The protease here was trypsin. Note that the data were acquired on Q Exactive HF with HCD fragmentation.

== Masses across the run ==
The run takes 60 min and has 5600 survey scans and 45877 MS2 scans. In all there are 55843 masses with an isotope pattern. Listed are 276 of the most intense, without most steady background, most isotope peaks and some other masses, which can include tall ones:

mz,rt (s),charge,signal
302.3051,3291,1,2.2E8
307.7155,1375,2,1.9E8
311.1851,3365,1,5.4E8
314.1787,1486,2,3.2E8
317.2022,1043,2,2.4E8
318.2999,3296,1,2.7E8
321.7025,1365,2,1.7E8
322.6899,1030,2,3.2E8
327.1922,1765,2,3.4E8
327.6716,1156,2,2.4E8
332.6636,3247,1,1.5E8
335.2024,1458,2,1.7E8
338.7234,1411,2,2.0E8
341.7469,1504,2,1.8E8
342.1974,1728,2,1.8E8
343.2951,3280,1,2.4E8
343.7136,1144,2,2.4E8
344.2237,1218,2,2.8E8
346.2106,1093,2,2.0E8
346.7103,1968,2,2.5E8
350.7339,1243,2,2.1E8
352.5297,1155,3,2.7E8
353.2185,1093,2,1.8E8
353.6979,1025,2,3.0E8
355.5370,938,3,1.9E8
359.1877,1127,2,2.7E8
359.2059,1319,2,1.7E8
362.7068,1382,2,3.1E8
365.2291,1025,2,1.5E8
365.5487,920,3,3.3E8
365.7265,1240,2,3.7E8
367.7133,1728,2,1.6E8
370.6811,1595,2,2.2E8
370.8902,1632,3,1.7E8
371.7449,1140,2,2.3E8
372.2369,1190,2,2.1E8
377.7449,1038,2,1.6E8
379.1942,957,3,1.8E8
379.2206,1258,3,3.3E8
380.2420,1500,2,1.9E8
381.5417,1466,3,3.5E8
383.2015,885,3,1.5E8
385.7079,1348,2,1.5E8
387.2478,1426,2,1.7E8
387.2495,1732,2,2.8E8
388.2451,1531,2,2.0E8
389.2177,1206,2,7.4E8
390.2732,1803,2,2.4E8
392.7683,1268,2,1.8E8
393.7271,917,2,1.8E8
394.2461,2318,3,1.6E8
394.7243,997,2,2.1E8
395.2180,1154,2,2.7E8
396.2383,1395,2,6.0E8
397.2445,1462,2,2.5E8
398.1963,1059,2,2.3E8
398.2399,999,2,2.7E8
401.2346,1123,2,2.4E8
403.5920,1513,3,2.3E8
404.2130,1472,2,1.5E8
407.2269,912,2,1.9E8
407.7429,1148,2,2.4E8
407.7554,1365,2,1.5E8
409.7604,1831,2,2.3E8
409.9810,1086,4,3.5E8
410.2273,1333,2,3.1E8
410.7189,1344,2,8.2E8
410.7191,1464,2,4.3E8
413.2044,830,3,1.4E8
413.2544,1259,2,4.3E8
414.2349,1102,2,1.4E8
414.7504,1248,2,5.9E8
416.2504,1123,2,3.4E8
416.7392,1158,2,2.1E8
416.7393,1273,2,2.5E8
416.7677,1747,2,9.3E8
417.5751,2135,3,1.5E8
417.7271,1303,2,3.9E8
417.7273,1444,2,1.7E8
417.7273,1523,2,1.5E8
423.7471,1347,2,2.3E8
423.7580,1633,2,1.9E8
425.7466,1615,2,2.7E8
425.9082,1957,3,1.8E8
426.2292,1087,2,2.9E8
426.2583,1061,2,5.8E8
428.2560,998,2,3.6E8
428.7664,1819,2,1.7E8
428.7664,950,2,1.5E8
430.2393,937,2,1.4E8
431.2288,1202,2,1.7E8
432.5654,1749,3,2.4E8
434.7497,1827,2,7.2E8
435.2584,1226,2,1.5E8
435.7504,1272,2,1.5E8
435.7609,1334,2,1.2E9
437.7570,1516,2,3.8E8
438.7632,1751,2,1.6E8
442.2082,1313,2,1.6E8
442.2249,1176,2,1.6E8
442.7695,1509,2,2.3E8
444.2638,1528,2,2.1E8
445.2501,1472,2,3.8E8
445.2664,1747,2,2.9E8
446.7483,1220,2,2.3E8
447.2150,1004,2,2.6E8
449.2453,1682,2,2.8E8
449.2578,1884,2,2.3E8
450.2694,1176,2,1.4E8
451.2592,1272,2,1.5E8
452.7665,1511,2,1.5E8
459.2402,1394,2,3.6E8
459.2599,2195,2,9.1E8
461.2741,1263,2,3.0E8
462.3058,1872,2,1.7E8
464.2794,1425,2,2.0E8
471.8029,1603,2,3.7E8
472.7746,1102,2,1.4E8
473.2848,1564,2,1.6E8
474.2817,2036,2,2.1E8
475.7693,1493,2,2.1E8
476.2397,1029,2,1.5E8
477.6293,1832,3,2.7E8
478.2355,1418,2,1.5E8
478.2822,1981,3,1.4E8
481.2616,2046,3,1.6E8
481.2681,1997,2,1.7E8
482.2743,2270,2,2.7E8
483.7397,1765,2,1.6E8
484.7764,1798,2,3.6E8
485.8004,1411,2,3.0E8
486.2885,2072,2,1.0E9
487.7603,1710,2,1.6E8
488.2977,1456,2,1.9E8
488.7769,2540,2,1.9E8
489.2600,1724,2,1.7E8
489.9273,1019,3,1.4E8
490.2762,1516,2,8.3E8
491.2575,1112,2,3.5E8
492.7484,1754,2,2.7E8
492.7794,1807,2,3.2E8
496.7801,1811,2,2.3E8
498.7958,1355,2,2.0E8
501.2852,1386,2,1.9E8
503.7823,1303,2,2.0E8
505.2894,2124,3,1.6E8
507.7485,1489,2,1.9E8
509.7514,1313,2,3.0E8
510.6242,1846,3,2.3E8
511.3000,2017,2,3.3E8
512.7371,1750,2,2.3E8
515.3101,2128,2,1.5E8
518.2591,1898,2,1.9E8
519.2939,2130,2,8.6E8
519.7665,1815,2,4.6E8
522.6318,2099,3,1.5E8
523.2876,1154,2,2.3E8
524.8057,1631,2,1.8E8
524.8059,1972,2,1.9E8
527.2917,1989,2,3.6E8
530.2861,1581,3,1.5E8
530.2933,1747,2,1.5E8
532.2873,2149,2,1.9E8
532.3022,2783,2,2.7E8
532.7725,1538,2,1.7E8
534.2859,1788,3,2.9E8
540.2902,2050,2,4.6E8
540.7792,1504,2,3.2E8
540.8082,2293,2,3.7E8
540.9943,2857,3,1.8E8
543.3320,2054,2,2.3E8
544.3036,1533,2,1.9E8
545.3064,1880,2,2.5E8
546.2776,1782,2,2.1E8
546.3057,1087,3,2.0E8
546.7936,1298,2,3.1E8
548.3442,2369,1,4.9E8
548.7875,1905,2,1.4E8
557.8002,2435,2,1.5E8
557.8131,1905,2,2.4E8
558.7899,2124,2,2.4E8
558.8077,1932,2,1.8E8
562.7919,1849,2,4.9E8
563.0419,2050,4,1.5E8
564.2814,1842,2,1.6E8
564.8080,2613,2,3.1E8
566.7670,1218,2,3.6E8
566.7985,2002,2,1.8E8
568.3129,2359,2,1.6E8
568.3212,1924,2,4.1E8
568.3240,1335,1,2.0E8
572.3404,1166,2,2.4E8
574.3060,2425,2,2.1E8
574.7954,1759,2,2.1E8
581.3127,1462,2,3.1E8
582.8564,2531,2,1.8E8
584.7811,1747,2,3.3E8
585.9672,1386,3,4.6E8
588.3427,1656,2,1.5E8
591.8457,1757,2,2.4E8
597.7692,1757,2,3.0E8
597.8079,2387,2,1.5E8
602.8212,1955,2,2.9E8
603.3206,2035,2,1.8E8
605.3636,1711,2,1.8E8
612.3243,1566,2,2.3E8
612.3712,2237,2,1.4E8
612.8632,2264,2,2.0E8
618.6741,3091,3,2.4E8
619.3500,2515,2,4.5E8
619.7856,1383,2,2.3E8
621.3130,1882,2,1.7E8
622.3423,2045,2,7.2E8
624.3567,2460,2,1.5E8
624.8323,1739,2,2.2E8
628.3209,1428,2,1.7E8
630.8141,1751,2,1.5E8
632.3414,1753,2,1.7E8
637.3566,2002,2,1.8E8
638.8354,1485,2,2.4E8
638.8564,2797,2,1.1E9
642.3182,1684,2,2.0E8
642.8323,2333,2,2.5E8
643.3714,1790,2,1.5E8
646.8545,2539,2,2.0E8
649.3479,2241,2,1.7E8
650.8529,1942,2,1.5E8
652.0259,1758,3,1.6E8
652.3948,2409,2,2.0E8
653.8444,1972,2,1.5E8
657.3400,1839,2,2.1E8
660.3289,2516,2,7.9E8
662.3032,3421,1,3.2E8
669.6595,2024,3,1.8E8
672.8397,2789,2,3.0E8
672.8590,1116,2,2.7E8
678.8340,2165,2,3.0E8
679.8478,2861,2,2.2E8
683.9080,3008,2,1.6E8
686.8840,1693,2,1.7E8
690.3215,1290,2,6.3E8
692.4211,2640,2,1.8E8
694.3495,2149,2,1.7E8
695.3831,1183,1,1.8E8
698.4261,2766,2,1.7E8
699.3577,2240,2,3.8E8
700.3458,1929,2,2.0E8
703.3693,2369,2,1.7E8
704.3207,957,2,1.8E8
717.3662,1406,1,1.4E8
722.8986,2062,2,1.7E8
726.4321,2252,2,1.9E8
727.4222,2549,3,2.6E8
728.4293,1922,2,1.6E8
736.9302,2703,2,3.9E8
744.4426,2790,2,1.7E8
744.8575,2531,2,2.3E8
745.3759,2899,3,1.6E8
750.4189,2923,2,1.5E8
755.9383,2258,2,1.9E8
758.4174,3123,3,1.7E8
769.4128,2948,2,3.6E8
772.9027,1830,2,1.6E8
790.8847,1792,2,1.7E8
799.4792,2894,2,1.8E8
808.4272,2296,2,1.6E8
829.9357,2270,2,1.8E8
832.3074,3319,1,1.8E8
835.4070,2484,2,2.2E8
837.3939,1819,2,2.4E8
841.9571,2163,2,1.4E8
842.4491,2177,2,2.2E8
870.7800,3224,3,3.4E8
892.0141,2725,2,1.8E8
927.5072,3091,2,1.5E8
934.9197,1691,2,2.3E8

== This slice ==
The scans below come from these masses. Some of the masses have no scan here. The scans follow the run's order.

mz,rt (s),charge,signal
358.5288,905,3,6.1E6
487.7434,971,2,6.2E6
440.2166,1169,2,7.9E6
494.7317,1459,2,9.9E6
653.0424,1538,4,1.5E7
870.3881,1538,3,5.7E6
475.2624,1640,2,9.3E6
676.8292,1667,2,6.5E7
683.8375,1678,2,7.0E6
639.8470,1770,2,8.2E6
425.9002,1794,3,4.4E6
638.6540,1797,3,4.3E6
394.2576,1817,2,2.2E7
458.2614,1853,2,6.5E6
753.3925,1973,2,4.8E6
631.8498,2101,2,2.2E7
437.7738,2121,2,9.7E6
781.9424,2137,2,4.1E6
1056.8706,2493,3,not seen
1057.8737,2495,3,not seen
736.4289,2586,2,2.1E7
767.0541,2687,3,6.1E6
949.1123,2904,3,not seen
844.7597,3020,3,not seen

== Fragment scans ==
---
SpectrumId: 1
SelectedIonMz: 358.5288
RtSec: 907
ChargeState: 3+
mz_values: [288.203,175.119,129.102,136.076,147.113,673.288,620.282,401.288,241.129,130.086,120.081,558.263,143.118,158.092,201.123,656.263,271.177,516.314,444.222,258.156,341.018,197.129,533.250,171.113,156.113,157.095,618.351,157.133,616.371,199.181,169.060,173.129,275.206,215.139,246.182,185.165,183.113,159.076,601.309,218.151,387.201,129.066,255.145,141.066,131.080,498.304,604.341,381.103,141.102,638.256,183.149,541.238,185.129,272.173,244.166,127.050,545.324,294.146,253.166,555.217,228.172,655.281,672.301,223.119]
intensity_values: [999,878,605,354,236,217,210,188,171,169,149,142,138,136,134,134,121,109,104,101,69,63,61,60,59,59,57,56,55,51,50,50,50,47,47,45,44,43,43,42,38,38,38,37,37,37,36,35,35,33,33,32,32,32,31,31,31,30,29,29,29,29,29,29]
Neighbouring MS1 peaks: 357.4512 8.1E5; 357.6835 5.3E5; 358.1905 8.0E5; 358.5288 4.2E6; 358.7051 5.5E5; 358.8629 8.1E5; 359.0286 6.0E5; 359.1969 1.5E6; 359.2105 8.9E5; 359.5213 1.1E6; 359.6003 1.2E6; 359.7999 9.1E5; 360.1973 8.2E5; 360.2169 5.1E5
Best candidate: TREGNDLLR, firm, 99%
Interpreted peaks: y1-17 at 158.092 | y1 at 175.119 | b2-17 at 241.129 | b2 at 258.156 | y2-17 at 271.177 | y2 at 288.203 | b3 at 387.201 | y3 at 401.288 | b4 at 444.222 | y4-18 at 498.304 | y4 at 516.314 | b5-17 at 541.238 | b5 at 558.263 | b6-18 at 655.281 | b6-17 at 656.263 | b6 at 673.288

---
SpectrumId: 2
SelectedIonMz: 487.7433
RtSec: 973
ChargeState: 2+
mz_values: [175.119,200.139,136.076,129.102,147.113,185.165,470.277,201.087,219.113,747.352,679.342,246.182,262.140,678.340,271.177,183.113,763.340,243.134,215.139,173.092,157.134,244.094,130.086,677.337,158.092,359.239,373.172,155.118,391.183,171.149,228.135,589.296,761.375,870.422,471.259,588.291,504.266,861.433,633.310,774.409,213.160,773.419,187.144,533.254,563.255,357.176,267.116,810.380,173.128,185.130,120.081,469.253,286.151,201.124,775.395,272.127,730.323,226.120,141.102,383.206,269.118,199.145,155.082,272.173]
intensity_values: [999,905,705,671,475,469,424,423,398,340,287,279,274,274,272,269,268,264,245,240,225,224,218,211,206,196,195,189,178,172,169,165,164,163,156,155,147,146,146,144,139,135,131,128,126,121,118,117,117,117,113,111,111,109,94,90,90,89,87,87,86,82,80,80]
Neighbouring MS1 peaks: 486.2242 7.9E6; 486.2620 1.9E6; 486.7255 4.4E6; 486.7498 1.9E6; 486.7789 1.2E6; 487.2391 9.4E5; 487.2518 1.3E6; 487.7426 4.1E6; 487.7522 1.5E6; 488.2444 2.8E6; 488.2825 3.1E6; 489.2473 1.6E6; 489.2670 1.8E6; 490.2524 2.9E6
Best candidate: NLNEIEDK, firm, 99%
Interpreted peaks: y1-18 at 129.102 | y1-17 at 130.086 | y1 at 147.113 | a2 at 200.139 | b2 at 228.135 | y2 at 262.140 | LNE internal at 357.176 | y3-18 at 373.172 | y3 at 391.183 | y4 at 504.266 | y5 at 633.310 | y6-17 at 730.323 | y6 at 747.352

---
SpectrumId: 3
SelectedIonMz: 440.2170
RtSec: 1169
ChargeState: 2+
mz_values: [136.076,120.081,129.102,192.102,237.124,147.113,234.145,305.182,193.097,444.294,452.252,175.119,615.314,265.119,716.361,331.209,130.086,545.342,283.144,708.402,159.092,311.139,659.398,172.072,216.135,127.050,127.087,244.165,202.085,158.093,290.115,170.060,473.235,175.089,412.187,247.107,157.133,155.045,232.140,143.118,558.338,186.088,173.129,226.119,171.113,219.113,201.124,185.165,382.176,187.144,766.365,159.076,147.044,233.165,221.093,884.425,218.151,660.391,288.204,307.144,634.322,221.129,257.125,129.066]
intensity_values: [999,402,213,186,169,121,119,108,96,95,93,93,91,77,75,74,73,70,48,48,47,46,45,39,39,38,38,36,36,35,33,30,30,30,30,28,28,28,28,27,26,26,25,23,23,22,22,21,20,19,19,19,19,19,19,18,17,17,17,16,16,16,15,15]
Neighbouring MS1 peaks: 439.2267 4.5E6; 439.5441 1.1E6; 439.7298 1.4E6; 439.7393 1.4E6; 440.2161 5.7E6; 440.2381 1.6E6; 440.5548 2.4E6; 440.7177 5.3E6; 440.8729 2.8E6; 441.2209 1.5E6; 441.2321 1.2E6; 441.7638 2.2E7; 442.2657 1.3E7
Best candidate: YTYFASK, firm, 99%
Interpreted peaks: imm(F) at 120.081 | y1-18 at 129.102 | y1-17 at 130.086 | imm(Y) at 136.076 | y1 at 147.113 | AS internal at 159.076 | y2-18 at 216.135 | FA internal at 219.113 | y2 at 234.145 | a2 at 237.124 | b2-18 at 247.107 | b2 at 265.119 | YF-28 internal at 283.144 | y3 at 305.182 | YF internal at 311.139 | YFA internal at 382.176 | TYF internal at 412.187 | y4 at 452.252 | y5 at 615.314 | y6 at 716.361

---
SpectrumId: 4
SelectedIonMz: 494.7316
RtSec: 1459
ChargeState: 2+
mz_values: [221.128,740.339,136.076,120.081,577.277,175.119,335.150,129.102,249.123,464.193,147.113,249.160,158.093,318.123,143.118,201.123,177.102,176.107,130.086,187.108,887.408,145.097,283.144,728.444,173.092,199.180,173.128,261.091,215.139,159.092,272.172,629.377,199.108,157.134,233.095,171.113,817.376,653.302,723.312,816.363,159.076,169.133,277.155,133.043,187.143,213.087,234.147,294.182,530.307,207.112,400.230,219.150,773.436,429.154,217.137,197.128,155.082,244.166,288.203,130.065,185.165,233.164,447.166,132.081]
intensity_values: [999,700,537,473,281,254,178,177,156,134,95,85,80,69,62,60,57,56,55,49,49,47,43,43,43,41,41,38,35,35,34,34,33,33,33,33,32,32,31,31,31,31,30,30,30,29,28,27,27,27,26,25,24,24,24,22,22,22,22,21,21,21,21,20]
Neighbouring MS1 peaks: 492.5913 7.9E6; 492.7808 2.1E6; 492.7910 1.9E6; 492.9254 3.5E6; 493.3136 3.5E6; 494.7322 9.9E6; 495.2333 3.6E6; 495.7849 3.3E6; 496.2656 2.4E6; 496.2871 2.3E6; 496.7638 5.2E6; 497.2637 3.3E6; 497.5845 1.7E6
Best candidate: TFYLEC(+57.02)R, firm, 99%
Interpreted peaks: imm(F) at 120.081 | imm(C(cam)) at 133.043 | imm(Y) at 136.076 | y1-17 at 158.093 | y1 at 175.119 | a2 at 221.128 | b2 at 249.123 | YL-28 internal at 249.160 | YL internal at 277.155 | y2-17 at 318.123 | y2 at 335.150 | y3-17 at 447.166 | y3 at 464.193 | y4 at 577.277 | y5-17 at 723.312 | y5 at 740.339 | y6 at 887.408

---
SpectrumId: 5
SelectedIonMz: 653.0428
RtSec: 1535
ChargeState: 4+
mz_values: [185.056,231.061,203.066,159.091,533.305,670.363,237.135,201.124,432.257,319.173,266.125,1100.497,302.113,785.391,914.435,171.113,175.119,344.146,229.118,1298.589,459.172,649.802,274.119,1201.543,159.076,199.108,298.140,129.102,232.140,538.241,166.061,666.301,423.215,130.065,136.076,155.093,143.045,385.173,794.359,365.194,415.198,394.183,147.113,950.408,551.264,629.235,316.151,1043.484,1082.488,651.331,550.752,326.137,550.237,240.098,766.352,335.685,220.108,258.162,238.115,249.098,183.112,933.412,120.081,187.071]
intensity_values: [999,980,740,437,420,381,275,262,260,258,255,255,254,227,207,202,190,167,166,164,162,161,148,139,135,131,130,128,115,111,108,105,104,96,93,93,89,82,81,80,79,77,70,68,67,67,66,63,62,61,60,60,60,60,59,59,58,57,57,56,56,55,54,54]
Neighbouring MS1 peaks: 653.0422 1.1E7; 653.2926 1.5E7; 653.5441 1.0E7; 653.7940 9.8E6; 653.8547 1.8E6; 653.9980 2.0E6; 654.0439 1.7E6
Best candidate: DDLDWVHQQSSPTGEEDHTLSGR, firm, 99%
Interpreted peaks: TG internal at 159.076 | imm(W) at 159.091 | PT-28 internal at 171.113 | y1 at 175.119 | LS-18 internal at 183.112 | GE internal at 187.071 | PT internal at 199.108 | LS internal at 201.124 | a2 at 203.066 | DL internal at 229.118 | b2 at 231.061 | y2 at 232.140 | VH internal at 237.135 | HQ internal at 266.125 | DW-28 internal at 274.119 | DW internal at 302.113 | a3 at 316.151 | y3 at 319.173 | b3-18 at 326.137 | y6^2 at 335.685 | b3 at 344.146 | VHQ internal at 365.194 | PTGE internal at 385.173 | HQQ internal at 394.183 | LDW internal at 415.198 | WVH internal at 423.215 | y4 at 432.257 | b4 at 459.172 | y5 at 533.305 | DWVH internal at 538.241 | y10^2 at 550.752 | y12^2 at 649.802 | y6 at 670.363 | y7 at 785.391 | y8 at 914.435 | y9 at 1043.484 | y10-18 at 1082.488 | y10 at 1100.497 | y11 at 1201.543 | y12 at 1298.589

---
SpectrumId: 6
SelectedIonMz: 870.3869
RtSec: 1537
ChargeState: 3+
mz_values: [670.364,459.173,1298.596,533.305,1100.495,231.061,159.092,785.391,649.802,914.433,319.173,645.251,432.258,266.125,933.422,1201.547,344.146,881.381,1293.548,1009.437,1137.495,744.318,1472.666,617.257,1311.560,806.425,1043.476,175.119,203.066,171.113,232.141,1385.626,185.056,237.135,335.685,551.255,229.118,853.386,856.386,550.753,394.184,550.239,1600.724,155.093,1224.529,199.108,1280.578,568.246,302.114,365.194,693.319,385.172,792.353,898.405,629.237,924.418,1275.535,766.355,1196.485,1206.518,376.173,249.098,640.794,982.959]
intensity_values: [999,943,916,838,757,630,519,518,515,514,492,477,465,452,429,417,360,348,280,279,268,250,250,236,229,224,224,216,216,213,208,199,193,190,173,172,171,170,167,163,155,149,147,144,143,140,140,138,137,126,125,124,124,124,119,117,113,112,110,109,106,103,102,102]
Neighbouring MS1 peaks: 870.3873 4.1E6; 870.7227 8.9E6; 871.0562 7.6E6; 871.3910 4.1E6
Same neutral mass as scan 5, at another charge and at about the same time. Recurring here: scan 5's y7, y8, y9, y10, y10^2, y11, y12 and y12^2.
Best candidate: DDLDWVHQQSSPTGEEDHTLSGR, firm, 99%
Interpreted peaks: imm(W) at 159.092 | PT-28 internal at 171.113 | y1 at 175.119 | PT internal at 199.108 | a2 at 203.066 | DL internal at 229.118 | b2 at 231.061 | y2 at 232.141 | VH internal at 237.135 | HQ internal at 266.125 | DW internal at 302.114 | y3 at 319.173 | y6^2 at 335.685 | b3 at 344.146 | VHQ internal at 365.194 | PTGE internal at 385.172 | HQQ internal at 394.184 | y4 at 432.258 | b4 at 459.173 | y5 at 533.305 | y10^2 at 550.753 | y10^2 M+1 at 551.255 | a5 at 617.257 | y12-18^2 at 640.794 | b5 at 645.251 | y12^2 at 649.802 | y6 at 670.364 | y13^2 at 693.319 | b6 at 744.318 | y7 at 785.391 | y15-17^2 at 792.353 | a7 at 853.386 | y16-17^2 at 856.386 | b7 at 881.381 | y8 at 914.433 | y17-18^2 at 924.418 | y17^2 at 933.422 | y18^2 at 982.959 | b8 at 1009.437 | y9 at 1043.476 | y10 at 1100.495 | b9 at 1137.495 | y11 at 1201.547 | b10-18 at 1206.518 | b10 at 1224.529 | y12-18 at 1280.578 | b11-18 at 1293.548 | y12 at 1298.596 | b11 at 1311.560 | y13 at 1385.626 | y14 at 1472.666 | y15 at 1600.724

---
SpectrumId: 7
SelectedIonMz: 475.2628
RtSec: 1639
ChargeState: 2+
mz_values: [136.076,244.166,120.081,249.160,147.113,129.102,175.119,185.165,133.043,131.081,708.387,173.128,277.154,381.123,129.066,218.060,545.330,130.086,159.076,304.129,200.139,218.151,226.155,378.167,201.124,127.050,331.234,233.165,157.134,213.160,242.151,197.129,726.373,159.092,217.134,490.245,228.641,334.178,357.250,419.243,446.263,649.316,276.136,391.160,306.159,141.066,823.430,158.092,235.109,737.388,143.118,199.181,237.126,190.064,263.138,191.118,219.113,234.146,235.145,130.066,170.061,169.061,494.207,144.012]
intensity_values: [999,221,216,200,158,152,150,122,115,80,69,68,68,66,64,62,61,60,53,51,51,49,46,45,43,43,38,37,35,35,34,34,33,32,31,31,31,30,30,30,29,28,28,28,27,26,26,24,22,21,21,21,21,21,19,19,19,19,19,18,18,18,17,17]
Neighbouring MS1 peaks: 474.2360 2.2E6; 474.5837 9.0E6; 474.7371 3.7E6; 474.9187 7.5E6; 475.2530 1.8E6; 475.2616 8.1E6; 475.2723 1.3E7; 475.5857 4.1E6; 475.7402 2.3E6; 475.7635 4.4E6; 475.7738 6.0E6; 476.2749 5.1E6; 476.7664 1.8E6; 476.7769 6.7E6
Best candidate: C(+57.02)GYIVLPK, firm, 99%
Interpreted peaks: y1-18 at 129.102 | y1-17 at 130.086 | a1 at 133.043 | imm(Y) at 136.076 | y1 at 147.113 | IV-28 internal at 185.165 | a2 at 190.064 | IV internal at 213.160 | b2 at 218.060 | y2-18 at 226.155 | y2 at 244.166 | YI-28 internal at 249.160 | YI internal at 277.154 | GYI internal at 334.178 | y3 at 357.250 | b3 at 381.123 | b4 at 494.207

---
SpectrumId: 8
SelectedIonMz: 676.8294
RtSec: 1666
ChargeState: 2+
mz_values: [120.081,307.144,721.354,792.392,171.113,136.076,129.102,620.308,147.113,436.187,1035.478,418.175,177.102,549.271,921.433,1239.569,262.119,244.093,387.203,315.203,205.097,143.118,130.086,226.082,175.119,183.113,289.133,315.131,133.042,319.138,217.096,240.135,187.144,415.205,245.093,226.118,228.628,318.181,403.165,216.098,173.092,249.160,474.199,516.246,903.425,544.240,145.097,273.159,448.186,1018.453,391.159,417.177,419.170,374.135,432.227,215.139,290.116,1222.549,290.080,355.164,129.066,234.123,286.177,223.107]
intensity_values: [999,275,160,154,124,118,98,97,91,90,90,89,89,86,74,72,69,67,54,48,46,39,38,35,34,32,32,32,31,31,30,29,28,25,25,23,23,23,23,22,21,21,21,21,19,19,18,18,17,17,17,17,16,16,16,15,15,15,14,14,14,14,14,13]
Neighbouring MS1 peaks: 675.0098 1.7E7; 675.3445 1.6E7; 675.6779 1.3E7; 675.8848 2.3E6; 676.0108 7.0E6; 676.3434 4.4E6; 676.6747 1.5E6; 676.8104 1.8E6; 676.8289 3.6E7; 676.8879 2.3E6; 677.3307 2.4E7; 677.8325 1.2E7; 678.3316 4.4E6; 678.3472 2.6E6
Best candidate: IGFNEATALEC(+57.02)K, firm, 99%
Interpreted peaks: imm(F) at 120.081 | y1-18 at 129.102 | y1-17 at 130.086 | imm(C(cam)) at 133.042 | a2 at 143.118 | AT-28 internal at 145.097 | y1 at 147.113 | b2 at 171.113 | AT internal at 173.092 | GF-28 internal at 177.102 | GF internal at 205.097 | NE-28 internal at 216.098 | NE-18 internal at 226.082 | FN-28 internal at 234.123 | NE internal at 244.093 | FN internal at 262.119 | TAL internal at 286.177 | y2-18 at 289.133 | EC(+57.02) internal at 290.080 | y2-17 at 290.116 | y2 at 307.144 | NEA internal at 315.131 | b3 at 318.181 | GFN internal at 319.138 | FNE internal at 391.159 | LEC(+57.02) internal at 403.165 | y3-18 at 418.175 | b4 at 432.227 | y3 at 436.187 | GFNE internal at 448.186 | ALEC(+57.02) internal at 474.199 | b5-17 at 544.240 | y4 at 549.271 | y5 at 620.308 | y6 at 721.354 | y7 at 792.392 | y8-18 at 903.425 | y8 at 921.433 | y9-17 at 1018.453 | y9 at 1035.478 | y11-17 at 1222.549 | y11 at 1239.569

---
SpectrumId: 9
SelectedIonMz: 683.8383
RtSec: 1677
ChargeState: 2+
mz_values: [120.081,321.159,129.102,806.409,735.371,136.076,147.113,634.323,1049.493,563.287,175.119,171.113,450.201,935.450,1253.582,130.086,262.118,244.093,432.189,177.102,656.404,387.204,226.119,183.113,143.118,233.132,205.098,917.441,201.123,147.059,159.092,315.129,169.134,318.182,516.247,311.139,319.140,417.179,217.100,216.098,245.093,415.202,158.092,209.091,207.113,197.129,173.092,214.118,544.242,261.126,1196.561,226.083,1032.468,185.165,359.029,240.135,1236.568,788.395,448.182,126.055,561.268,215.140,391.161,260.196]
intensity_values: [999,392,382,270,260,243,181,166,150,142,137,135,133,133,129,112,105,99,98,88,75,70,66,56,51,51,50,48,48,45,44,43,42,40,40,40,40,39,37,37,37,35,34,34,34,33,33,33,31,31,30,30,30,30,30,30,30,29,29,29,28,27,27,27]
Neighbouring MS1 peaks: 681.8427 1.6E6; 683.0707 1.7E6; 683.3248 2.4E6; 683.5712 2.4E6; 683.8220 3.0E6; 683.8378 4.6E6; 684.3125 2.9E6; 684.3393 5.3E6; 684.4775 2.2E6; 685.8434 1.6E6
Against scan 8, this peptide measures about 14.02 Da heavier. Shared peaks include scan 8's b2, b3 and y1. Shifted by that mass: scan 8's y2 to 321.159, y3 to 450.201, y4 to 563.287, y5 to 634.323, y6 to 735.371.
Best candidate: IGFNEATALEC(+71.04)K, good, 90%
Interpreted peaks: imm(F) at 120.081 | y1-18 at 129.102 | y1-17 at 130.086 | a2 at 143.118 | y1 at 147.113 | b2 at 171.113 | AT internal at 173.092 | GF-28 internal at 177.102 | GF internal at 205.098 | NE-28 internal at 216.098 | NE-18 internal at 226.083 | NE internal at 244.093 | FN internal at 262.118 | NEA internal at 315.129 | b3 at 318.182 | GFN internal at 319.140 | y2 at 321.159 | FNE internal at 391.161 | b4-17 at 415.202 | LEC(+71.04) internal at 417.179 | y3-18 at 432.189 | GFNE internal at 448.182 | y3 at 450.201 | y9-18^2 at 516.247 | b5-17 at 544.242 | b5 at 561.268 | y4 at 563.287 | y5 at 634.323 | y6 at 735.371 | y7-18 at 788.395 | y7 at 806.409 | y8-18 at 917.441 | y8 at 935.450 | y9-17 at 1032.468 | y9 at 1049.493 | y10 at 1196.561 | y11-17 at 1236.568 | y11 at 1253.582

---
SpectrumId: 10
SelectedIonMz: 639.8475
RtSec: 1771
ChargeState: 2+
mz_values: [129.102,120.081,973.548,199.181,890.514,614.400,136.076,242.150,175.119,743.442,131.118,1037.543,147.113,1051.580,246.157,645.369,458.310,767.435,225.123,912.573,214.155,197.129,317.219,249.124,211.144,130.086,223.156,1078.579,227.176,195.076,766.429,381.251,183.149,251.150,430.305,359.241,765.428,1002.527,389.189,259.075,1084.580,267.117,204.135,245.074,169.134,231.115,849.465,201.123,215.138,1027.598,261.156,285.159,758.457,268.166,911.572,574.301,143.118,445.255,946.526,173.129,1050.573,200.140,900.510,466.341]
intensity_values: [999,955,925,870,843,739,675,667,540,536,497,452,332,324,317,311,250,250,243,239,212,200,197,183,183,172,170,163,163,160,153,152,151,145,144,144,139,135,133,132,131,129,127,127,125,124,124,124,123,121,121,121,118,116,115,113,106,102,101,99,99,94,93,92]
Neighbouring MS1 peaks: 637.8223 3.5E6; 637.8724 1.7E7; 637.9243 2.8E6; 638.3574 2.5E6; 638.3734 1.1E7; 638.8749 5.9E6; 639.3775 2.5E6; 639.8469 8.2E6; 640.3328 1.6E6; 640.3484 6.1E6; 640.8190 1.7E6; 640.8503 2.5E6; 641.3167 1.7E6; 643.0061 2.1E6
Best candidate: IQM(+15.99)FEGVVIAR, firm, 99%
Interpreted peaks: imm(F) at 120.081 | y1 at 175.119 | a2 at 214.155 | b2-17 at 225.123 | b2 at 242.150 | y2 at 246.157 | y3 at 359.241 | b3 at 389.189 | y4 at 458.310 | y10-18^2 at 574.301 | y6 at 614.400 | y7 at 743.442 | y8 at 890.514 | y9-64 at 973.548 | y9 at 1037.543
Probably mixed in: EFDELSLAAQR (2+), giving y4 at 445.255 | y6 at 645.369 | y7 at 758.457 | y9 at 1002.527

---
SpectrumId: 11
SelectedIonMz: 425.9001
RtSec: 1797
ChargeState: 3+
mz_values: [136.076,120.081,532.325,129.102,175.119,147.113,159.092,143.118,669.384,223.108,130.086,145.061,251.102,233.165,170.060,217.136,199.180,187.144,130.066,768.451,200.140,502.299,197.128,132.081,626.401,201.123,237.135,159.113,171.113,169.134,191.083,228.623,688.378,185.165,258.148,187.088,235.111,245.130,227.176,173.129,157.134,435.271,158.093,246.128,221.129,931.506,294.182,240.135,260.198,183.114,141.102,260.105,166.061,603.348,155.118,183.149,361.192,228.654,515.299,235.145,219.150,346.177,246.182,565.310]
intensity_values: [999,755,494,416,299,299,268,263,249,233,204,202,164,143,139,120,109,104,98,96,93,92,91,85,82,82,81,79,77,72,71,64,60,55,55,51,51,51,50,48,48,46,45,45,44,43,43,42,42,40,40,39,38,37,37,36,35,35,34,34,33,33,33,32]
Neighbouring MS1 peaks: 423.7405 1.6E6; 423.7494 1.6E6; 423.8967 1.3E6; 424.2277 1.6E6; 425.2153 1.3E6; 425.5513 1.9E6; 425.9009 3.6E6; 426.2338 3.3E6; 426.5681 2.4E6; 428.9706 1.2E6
Best candidate: SGISYVHPFLR, firm, 99%
Interpreted peaks: imm(F) at 120.081 | imm(Y) at 136.076 | GI-28 internal at 143.118 | b2 at 145.061 | y1-17 at 158.093 | GI internal at 171.113 | IS-28 internal at 173.129 | y1 at 175.119 | IS-18 internal at 183.114 | IS internal at 201.123 | SY-28 internal at 223.108 | VH internal at 237.135 | b3-18 at 240.135 | PF internal at 245.130 | SY internal at 251.102 | b3 at 258.148 | y3 at 435.271 | y4-17 at 515.299 | y4 at 532.325 | y5 at 669.384 | y6 at 768.451 | y7 at 931.506

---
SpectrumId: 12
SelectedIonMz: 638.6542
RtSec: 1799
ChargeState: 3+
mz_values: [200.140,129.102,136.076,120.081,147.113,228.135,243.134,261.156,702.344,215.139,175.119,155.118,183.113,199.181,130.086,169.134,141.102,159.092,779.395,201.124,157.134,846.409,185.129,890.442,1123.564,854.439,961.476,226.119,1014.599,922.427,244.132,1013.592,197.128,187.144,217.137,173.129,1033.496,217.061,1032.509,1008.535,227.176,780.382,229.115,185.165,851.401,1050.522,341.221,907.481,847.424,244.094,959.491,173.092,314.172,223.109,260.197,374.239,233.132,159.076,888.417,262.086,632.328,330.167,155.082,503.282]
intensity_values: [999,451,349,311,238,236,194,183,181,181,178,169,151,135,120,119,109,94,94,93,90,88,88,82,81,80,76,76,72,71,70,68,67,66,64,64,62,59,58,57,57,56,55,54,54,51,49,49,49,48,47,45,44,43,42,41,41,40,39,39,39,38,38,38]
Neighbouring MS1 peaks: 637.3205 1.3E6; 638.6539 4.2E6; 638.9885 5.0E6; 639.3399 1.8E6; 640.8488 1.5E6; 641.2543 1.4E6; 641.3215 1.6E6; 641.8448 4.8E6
Best candidate: unknown

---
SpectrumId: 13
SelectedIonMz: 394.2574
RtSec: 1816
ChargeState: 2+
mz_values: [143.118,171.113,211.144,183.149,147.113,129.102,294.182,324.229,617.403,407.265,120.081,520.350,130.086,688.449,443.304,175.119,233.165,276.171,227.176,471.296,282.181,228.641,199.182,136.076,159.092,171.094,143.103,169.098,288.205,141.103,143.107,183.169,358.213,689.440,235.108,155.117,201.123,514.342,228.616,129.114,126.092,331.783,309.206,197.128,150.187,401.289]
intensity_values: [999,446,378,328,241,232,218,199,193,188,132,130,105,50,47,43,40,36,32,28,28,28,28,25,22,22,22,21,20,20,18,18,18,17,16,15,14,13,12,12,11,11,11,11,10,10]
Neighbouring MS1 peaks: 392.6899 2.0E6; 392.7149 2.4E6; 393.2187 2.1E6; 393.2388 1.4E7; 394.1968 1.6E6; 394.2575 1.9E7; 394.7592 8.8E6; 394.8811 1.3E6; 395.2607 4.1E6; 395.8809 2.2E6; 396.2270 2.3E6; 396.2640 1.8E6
Best candidate: VAPLLFK, firm, 99%
Interpreted peaks: imm(F) at 120.081 | y1-18 at 129.102 | y1-17 at 130.086 | AP-28 internal at 141.103 | a2 at 143.118 | y1 at 147.113 | AP internal at 169.098 | b2 at 171.113 | PL-28 internal at 183.149 | LL-28 internal at 199.182 | PL internal at 211.144 | LL internal at 227.176 | y2-18 at 276.171 | APL internal at 282.181 | y2 at 294.182 | y5^2 at 309.206 | PLL internal at 324.229 | y3 at 407.265 | PLLF internal at 471.296 | y4 at 520.350 | y5 at 617.403

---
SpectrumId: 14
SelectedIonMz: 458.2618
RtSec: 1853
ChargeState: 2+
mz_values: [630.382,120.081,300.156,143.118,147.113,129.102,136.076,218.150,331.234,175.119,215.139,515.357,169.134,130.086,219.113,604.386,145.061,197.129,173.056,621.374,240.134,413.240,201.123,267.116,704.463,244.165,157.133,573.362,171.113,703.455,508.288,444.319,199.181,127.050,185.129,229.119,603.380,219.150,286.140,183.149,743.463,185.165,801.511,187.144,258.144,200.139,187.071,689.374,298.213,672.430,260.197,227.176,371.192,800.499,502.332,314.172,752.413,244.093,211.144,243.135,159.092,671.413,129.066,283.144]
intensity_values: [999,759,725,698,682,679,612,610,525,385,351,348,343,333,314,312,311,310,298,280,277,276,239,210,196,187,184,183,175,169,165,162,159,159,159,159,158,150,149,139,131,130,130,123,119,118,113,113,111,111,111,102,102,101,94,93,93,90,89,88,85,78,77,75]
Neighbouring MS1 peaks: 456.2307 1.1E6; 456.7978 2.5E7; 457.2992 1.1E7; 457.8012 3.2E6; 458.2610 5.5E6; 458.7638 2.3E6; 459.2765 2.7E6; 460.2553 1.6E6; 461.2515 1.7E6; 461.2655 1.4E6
Best candidate: DGLDAILAK, firm, 99%
Interpreted peaks: y1-18 at 129.102 | y1-17 at 130.086 | a2 at 145.061 | y1 at 147.113 | b2 at 173.056 | y2-18 at 200.139 | y2-17 at 201.123 | y2 at 218.150 | a3 at 258.144 | b3 at 286.140 | AIL internal at 298.213 | LDA internal at 300.156 | y3 at 331.234 | LDAI internal at 413.240 | y4 at 444.319 | y5 at 515.357 | y6 at 630.382 | y7 at 743.463

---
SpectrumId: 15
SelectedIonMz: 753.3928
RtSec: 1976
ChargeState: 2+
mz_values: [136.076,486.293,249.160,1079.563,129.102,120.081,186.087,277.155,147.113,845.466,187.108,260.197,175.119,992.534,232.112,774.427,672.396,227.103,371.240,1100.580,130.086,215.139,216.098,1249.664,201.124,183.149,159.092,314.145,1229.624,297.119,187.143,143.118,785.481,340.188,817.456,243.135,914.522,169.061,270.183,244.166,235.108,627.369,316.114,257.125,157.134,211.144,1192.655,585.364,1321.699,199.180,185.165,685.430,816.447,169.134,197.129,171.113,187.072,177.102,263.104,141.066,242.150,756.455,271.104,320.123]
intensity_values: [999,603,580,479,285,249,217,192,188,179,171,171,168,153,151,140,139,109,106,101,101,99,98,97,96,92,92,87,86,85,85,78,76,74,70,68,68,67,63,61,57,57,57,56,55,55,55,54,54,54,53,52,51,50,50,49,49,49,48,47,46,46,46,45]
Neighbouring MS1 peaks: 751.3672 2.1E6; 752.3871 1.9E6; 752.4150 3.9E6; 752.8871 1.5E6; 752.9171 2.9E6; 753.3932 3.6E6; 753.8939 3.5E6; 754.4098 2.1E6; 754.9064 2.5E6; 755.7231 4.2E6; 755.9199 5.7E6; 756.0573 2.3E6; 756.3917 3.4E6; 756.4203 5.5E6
Best candidate: ANAGISFAFQQPVR, good, 90%
Interpreted peaks: imm(F) at 120.081 | b2-17 at 169.061 | y1 at 175.119 | b2 at 186.087 | AGI internal at 242.150 | b3 at 257.125 | b4-17 at 297.119 | b4 at 314.145 | y3 at 371.240 | y6 at 774.427 | y7 at 845.466 | y8 at 992.534 | y9 at 1079.563 | y10 at 1192.655 | y11 at 1249.664

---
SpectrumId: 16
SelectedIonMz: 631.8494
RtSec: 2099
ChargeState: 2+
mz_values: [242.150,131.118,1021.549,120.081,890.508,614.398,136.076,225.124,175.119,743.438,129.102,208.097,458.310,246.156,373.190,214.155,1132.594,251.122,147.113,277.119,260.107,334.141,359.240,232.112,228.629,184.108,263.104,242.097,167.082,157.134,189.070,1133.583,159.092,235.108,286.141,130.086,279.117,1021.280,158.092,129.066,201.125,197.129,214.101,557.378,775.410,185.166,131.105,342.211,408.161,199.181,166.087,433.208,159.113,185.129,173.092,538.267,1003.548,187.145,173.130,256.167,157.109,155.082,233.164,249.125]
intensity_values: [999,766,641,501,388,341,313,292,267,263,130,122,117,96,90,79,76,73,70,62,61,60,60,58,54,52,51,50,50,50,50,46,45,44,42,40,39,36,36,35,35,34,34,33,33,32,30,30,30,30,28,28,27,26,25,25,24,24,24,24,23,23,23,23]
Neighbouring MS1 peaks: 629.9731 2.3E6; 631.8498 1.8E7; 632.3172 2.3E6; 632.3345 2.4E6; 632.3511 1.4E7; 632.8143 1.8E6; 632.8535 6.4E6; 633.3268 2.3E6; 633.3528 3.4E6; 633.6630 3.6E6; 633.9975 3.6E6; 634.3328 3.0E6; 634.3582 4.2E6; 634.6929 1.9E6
Compared with scan 10, this peptide measures about 16.00 Da lighter. The peaks in common include that scan's b2, y1, y2, y3, y4, y6, y7 and y8. Moved by the same mass: scan 10's b3 to 373.190, y9 to 1021.549.
Best candidate: IQMFEGVVIAR, firm, 99%
Interpreted peaks: imm(F) at 120.081 | y1-18 at 157.109 | IA-28 internal at 157.134 | y1-17 at 158.092 | y1 at 175.119 | IA internal at 185.129 | a2 at 214.155 | b2-17 at 225.124 | QM-28 internal at 232.112 | b2 at 242.150 | y2 at 246.156 | FE-28 internal at 249.125 | MF-28 internal at 251.122 | GVV internal at 256.167 | QM internal at 260.107 | FE internal at 277.119 | MF internal at 279.117 | EGV internal at 286.141 | FEG internal at 334.141 | y3-17 at 342.211 | y3 at 359.240 | b3 at 373.190 | MFE internal at 408.161 | FEGV internal at 433.208 | y4 at 458.310 | y5 at 557.378 | y6 at 614.398 | y7 at 743.438 | y8 at 890.508 | y9-18 at 1003.548 | y9 at 1021.549

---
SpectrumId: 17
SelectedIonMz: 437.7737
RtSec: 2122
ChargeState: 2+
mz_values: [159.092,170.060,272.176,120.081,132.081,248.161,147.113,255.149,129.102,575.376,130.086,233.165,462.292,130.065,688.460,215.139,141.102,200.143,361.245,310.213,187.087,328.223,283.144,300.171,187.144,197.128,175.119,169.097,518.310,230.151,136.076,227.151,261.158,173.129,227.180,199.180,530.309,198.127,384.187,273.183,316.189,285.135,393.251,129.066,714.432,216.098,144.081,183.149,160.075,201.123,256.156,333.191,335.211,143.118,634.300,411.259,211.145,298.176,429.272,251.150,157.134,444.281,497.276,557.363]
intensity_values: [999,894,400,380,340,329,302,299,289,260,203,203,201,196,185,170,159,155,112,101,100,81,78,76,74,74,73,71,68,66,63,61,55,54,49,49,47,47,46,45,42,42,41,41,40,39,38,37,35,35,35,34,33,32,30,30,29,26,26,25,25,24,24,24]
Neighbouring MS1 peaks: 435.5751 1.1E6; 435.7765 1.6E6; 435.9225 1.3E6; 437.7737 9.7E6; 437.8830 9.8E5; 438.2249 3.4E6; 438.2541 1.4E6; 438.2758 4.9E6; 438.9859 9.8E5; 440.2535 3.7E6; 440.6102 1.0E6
Best candidate: WLITLTK, firm, 99%
Interpreted peaks: y1-18 at 129.102 | y1-17 at 130.086 | y1 at 147.113 | imm(W) at 159.092 | y2-18 at 230.151 | y2 at 248.161 | a2 at 272.176 | TLT-18 internal at 298.176 | b2 at 300.171 | LIT-18 internal at 310.213 | TLT internal at 316.189 | LIT internal at 328.223 | y3 at 361.245 | ITLT internal at 429.272 | y4-18 at 444.281 | y4 at 462.292 | y5-18 at 557.363 | y5 at 575.376 | y6 at 688.460

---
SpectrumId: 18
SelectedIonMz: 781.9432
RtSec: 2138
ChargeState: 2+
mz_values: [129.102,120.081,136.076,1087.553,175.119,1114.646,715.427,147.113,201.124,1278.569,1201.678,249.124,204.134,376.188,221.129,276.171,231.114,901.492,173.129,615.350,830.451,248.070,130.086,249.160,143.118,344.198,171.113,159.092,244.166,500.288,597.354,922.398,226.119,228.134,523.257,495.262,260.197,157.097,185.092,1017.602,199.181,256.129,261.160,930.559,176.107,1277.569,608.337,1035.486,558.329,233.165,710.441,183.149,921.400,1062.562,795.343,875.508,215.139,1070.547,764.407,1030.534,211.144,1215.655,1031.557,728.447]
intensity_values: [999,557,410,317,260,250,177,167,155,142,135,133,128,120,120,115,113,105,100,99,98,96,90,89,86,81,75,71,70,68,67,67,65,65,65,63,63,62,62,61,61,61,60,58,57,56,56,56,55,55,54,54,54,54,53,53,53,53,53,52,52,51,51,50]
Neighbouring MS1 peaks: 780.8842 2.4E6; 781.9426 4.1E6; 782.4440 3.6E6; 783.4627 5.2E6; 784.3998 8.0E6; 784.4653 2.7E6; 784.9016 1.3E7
Best candidate: FTISPSTTQVAGILK, firm, 99%
Interpreted peaks: imm(F) at 120.081 | y1-18 at 129.102 | y1-17 at 130.086 | y1 at 147.113 | a2 at 221.129 | VAG internal at 228.134 | b2-18 at 231.114 | b2 at 249.124 | y2 at 260.197 | b3-18 at 344.198 | y9 at 930.559 | y10 at 1017.602 | y11 at 1114.646 | y12 at 1201.678

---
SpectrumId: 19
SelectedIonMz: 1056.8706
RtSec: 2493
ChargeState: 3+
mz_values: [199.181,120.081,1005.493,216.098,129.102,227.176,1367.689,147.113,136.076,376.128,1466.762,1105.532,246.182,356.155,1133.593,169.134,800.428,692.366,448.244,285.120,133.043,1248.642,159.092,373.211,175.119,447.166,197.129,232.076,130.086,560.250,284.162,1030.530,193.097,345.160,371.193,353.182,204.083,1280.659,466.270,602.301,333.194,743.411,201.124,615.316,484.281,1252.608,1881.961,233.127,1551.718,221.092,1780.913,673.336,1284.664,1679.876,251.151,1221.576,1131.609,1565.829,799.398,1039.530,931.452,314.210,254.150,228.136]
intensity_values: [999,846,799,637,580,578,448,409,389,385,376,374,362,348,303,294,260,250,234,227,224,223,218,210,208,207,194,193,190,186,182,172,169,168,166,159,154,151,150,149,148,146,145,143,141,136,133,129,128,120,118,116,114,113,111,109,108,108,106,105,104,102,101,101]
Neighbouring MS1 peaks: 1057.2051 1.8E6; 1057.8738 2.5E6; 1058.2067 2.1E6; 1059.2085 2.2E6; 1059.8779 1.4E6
Best candidate: LISQC(+57.02)APVSSIMTTNVVSFKPTDMISDVK, firm, 99%
Interpreted peaks: imm(F) at 120.081 | y1-18 at 129.102 | y1-17 at 130.086 | imm(C(cam)) at 133.043 | y1 at 147.113 | PV-28 internal at 169.134 | PV internal at 197.129 | a2 at 199.181 | IS internal at 201.124 | C(+57.02)A-28 internal at 204.083 | SQ internal at 216.098 | b2 at 227.176 | C(+57.02)A internal at 232.076 | y2 at 246.182 | PVS internal at 284.162 | b3 at 314.210 | PVSS internal at 371.193 | SQC(+57.02) internal at 376.128 | SQC(+57.02)A internal at 447.166 | y4 at 448.244 | PVSSI internal at 484.281 | b5 at 602.301 | PVSSIM internal at 615.316 | b6 at 673.336 | y6 at 692.366 | y9 at 1005.493 | y10 at 1133.593 | y23^2 at 1248.642 | y11 at 1280.659 | y12 at 1367.689 | y13 at 1466.762 | y14 at 1565.829 | y15 at 1679.876 | y16 at 1780.913 | y17 at 1881.961

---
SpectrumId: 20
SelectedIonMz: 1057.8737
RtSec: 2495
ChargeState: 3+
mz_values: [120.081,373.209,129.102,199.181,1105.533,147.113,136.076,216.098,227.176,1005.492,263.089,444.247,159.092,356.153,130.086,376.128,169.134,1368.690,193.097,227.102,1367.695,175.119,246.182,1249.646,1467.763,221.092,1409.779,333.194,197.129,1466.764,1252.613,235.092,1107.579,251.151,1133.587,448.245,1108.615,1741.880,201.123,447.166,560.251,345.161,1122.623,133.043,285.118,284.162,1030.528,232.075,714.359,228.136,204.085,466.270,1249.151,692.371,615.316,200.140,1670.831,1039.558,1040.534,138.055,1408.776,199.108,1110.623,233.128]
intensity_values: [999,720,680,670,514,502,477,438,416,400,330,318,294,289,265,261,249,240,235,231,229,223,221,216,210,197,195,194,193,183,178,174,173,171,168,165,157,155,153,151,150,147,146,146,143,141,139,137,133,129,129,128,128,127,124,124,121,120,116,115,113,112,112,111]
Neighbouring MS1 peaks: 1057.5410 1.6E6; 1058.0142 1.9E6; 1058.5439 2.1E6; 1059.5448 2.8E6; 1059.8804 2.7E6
Best candidate: LISQC(+57.02)APVSSIMTTNVVSFKPTDMISDVK as its M+3 isotope, good, 85%
Interpreted peaks: imm(F) at 120.081 | y1-18 at 129.102 | y1-17 at 130.086 | imm(C(cam)) at 133.043 | y1 at 147.113 | a2 at 199.181 | b2 at 227.176 | y2 at 246.182 | PVS internal at 284.162 | SQC(+57.02) internal at 376.128 | SQC(+57.02)A internal at 447.166 | y4 at 448.245 | PVSSIM internal at 615.316 | y6 at 692.371 | y9 at 1005.492 | y10 at 1133.587 | y12 at 1367.695 | y12 M+1 at 1368.690 | y13 at 1466.764 | y13 M+1 at 1467.763

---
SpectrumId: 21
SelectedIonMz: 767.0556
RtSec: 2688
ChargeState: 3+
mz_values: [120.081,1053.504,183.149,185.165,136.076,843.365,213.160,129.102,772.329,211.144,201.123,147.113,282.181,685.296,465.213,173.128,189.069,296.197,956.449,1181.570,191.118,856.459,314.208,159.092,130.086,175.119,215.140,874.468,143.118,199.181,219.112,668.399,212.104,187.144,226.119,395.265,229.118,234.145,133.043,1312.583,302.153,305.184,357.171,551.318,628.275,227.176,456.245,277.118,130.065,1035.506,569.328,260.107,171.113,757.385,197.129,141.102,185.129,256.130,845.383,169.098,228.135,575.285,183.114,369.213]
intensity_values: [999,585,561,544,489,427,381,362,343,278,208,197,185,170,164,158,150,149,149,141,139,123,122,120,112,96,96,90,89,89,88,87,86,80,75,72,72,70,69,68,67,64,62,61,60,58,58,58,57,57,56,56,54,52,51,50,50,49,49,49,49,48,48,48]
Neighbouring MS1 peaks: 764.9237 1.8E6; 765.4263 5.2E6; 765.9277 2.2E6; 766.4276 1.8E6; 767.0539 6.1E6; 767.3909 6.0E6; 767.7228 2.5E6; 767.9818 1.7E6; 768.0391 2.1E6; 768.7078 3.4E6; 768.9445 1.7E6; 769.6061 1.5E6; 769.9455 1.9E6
Best candidate: IVTVSSVMGIMGAPLASGYC(+57.02)ASK, firm, 99%
Interpreted peaks: y1-18 at 129.102 | y1-17 at 130.086 | imm(C(cam)) at 133.043 | imm(Y) at 136.076 | AP-28 internal at 141.102 | GI-28 internal at 143.118 | y1 at 147.113 | AP internal at 169.098 | GI internal at 171.113 | VT-28 internal at 173.128 | VT-18 internal at 183.114 | PL-28 internal at 183.149 | LA internal at 185.129 | a2 at 185.165 | MG internal at 189.069 | VT internal at 201.123 | PL internal at 211.144 | b2 at 213.160 | GAP internal at 226.119 | y2 at 234.145 | MGA internal at 260.107 | APL internal at 282.181 | b3-18 at 296.197 | MGI internal at 302.153 | y3 at 305.184 | b3 at 314.208 | PLAS internal at 369.213 | b4-18 at 395.265 | y4 at 465.213 | b6-18 at 569.328 | y5 at 628.275 | b7-18 at 668.399 | y6 at 685.296 | y7 at 772.329 | y8 at 843.365 | b9-18 at 856.459 | b9 at 874.468 | y9 at 956.449 | y10 at 1053.504 | y12 at 1181.570

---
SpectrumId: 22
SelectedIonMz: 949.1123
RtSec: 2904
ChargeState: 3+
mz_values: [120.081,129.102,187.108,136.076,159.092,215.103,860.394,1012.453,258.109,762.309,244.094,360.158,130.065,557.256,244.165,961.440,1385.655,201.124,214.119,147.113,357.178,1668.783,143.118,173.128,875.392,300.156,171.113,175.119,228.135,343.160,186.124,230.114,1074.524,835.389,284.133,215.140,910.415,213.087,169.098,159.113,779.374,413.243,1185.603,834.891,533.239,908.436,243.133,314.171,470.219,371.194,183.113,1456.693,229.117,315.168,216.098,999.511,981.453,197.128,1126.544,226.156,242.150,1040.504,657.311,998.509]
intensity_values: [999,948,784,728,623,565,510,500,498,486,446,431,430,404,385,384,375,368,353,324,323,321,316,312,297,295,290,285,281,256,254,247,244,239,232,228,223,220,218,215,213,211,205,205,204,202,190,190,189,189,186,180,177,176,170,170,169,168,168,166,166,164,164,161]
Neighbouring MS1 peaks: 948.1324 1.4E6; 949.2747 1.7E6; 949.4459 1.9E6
Best candidate: GIELIASENFVSDQVMEAMGSC(+57.02)LTNK as its M+2 isotope, tentative, 60%; alternatively GIELIASEN(+0.98)FVSDQVMEAMGSC(+57.02)LTNK as its M+1 isotope, speculative, 20%; alternatively GIELIASENFVSDQ(+0.98)VMEAMGSC(+57.02)LTNK as its M+1 isotope, speculative, 5%
Either deamidation, or the instrument picked a heavier isotope.
Interpreted peaks, assuming the first: imm(F) at 120.081 | y1-18 at 129.102 | a2 at 143.118 | y1 at 147.113 | b2 at 171.113 | b3 at 300.156 | b4 at 413.243 | y7 at 779.374 | y8 at 910.415 | y9 at 981.453

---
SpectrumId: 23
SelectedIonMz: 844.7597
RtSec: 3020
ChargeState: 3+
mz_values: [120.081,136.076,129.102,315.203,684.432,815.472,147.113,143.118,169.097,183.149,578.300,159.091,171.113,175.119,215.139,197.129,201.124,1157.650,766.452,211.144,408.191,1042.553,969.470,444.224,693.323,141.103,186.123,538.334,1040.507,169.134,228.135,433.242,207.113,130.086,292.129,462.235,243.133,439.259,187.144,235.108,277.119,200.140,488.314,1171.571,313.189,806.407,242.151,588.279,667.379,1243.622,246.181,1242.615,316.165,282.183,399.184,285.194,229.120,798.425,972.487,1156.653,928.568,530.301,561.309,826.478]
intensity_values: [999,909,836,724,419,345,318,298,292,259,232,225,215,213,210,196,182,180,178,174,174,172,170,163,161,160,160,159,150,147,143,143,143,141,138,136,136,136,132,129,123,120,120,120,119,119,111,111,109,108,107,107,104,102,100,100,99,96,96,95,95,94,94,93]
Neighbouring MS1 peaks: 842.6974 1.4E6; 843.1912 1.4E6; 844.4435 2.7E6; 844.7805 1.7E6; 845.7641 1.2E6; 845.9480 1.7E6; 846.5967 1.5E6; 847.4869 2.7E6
Best candidate: AVYAGVPIPAFSNAMAYIDGLC(+57.02)TK as its M+3 isotope, fair, 75%; alternatively AVSFGVPIPAFSNAMAYIDGLC(+57.02)TK as its M+3 isotope, speculative, 15%
More than one sequence is compatible with the scan.
Interpreted peaks, assuming the first: imm(F) at 120.081 | y1-18 at 129.102 | y1-17 at 130.086 | imm(Y) at 136.076 | a2 at 143.118 | y1 at 147.113 | b2 at 171.113 | AGV internal at 228.135 | IPA internal at 282.183 | YAG internal at 292.129 | b3-18 at 316.165 | y3 at 408.191 | b5-18 at 444.224 | b5 at 462.235 | b6 at 561.309 | y5 at 578.300 | PAFSNA internal at 588.279 | y6 at 693.323 | y7 at 806.407 | y8 at 969.470 | y9 at 1040.507

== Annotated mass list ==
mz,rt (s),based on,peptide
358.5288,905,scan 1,TREGNDLLR
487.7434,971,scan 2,NLNEIEDK
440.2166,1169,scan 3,YTYFASK
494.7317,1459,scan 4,TFYLEC(+57.02)R
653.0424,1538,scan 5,DDLDWVHQQSSPTGEEDHTLSGR
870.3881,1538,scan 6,DDLDWVHQQSSPTGEEDHTLSGR
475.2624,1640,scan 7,C(+57.02)GYIVLPK
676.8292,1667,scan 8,IGFNEATALEC(+57.02)K
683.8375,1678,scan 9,IGFNEATALEC(+71.04)K
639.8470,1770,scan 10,IQM(+15.99)FEGVVIAR
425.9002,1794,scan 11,SGISYVHPFLR
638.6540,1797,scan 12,unknown
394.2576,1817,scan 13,VAPLLFK
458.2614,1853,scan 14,DGLDAILAK
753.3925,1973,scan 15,ANAGISFAFQQPVR
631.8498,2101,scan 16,IQMFEGVVIAR
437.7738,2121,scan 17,WLITLTK
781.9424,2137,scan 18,FTISPSTTQVAGILK
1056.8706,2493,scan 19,LISQC(+57.02)APVSSIMTTNVVSFKPTDMISDVK
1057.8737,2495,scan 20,LISQC(+57.02)APVSSIMTTNVVSFKPTDMISDVK as its M+3 isotope
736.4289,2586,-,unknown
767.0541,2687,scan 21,IVTVSSVMGIMGAPLASGYC(+57.02)ASK
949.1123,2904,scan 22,GIELIASENFVSDQVMEAMGSC(+57.02)LTNK as its M+2 isotope (uncertain)
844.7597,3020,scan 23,AVYAGVPIPAFSNAMAYIDGLC(+57.02)TK as its M+3 isotope (uncertain)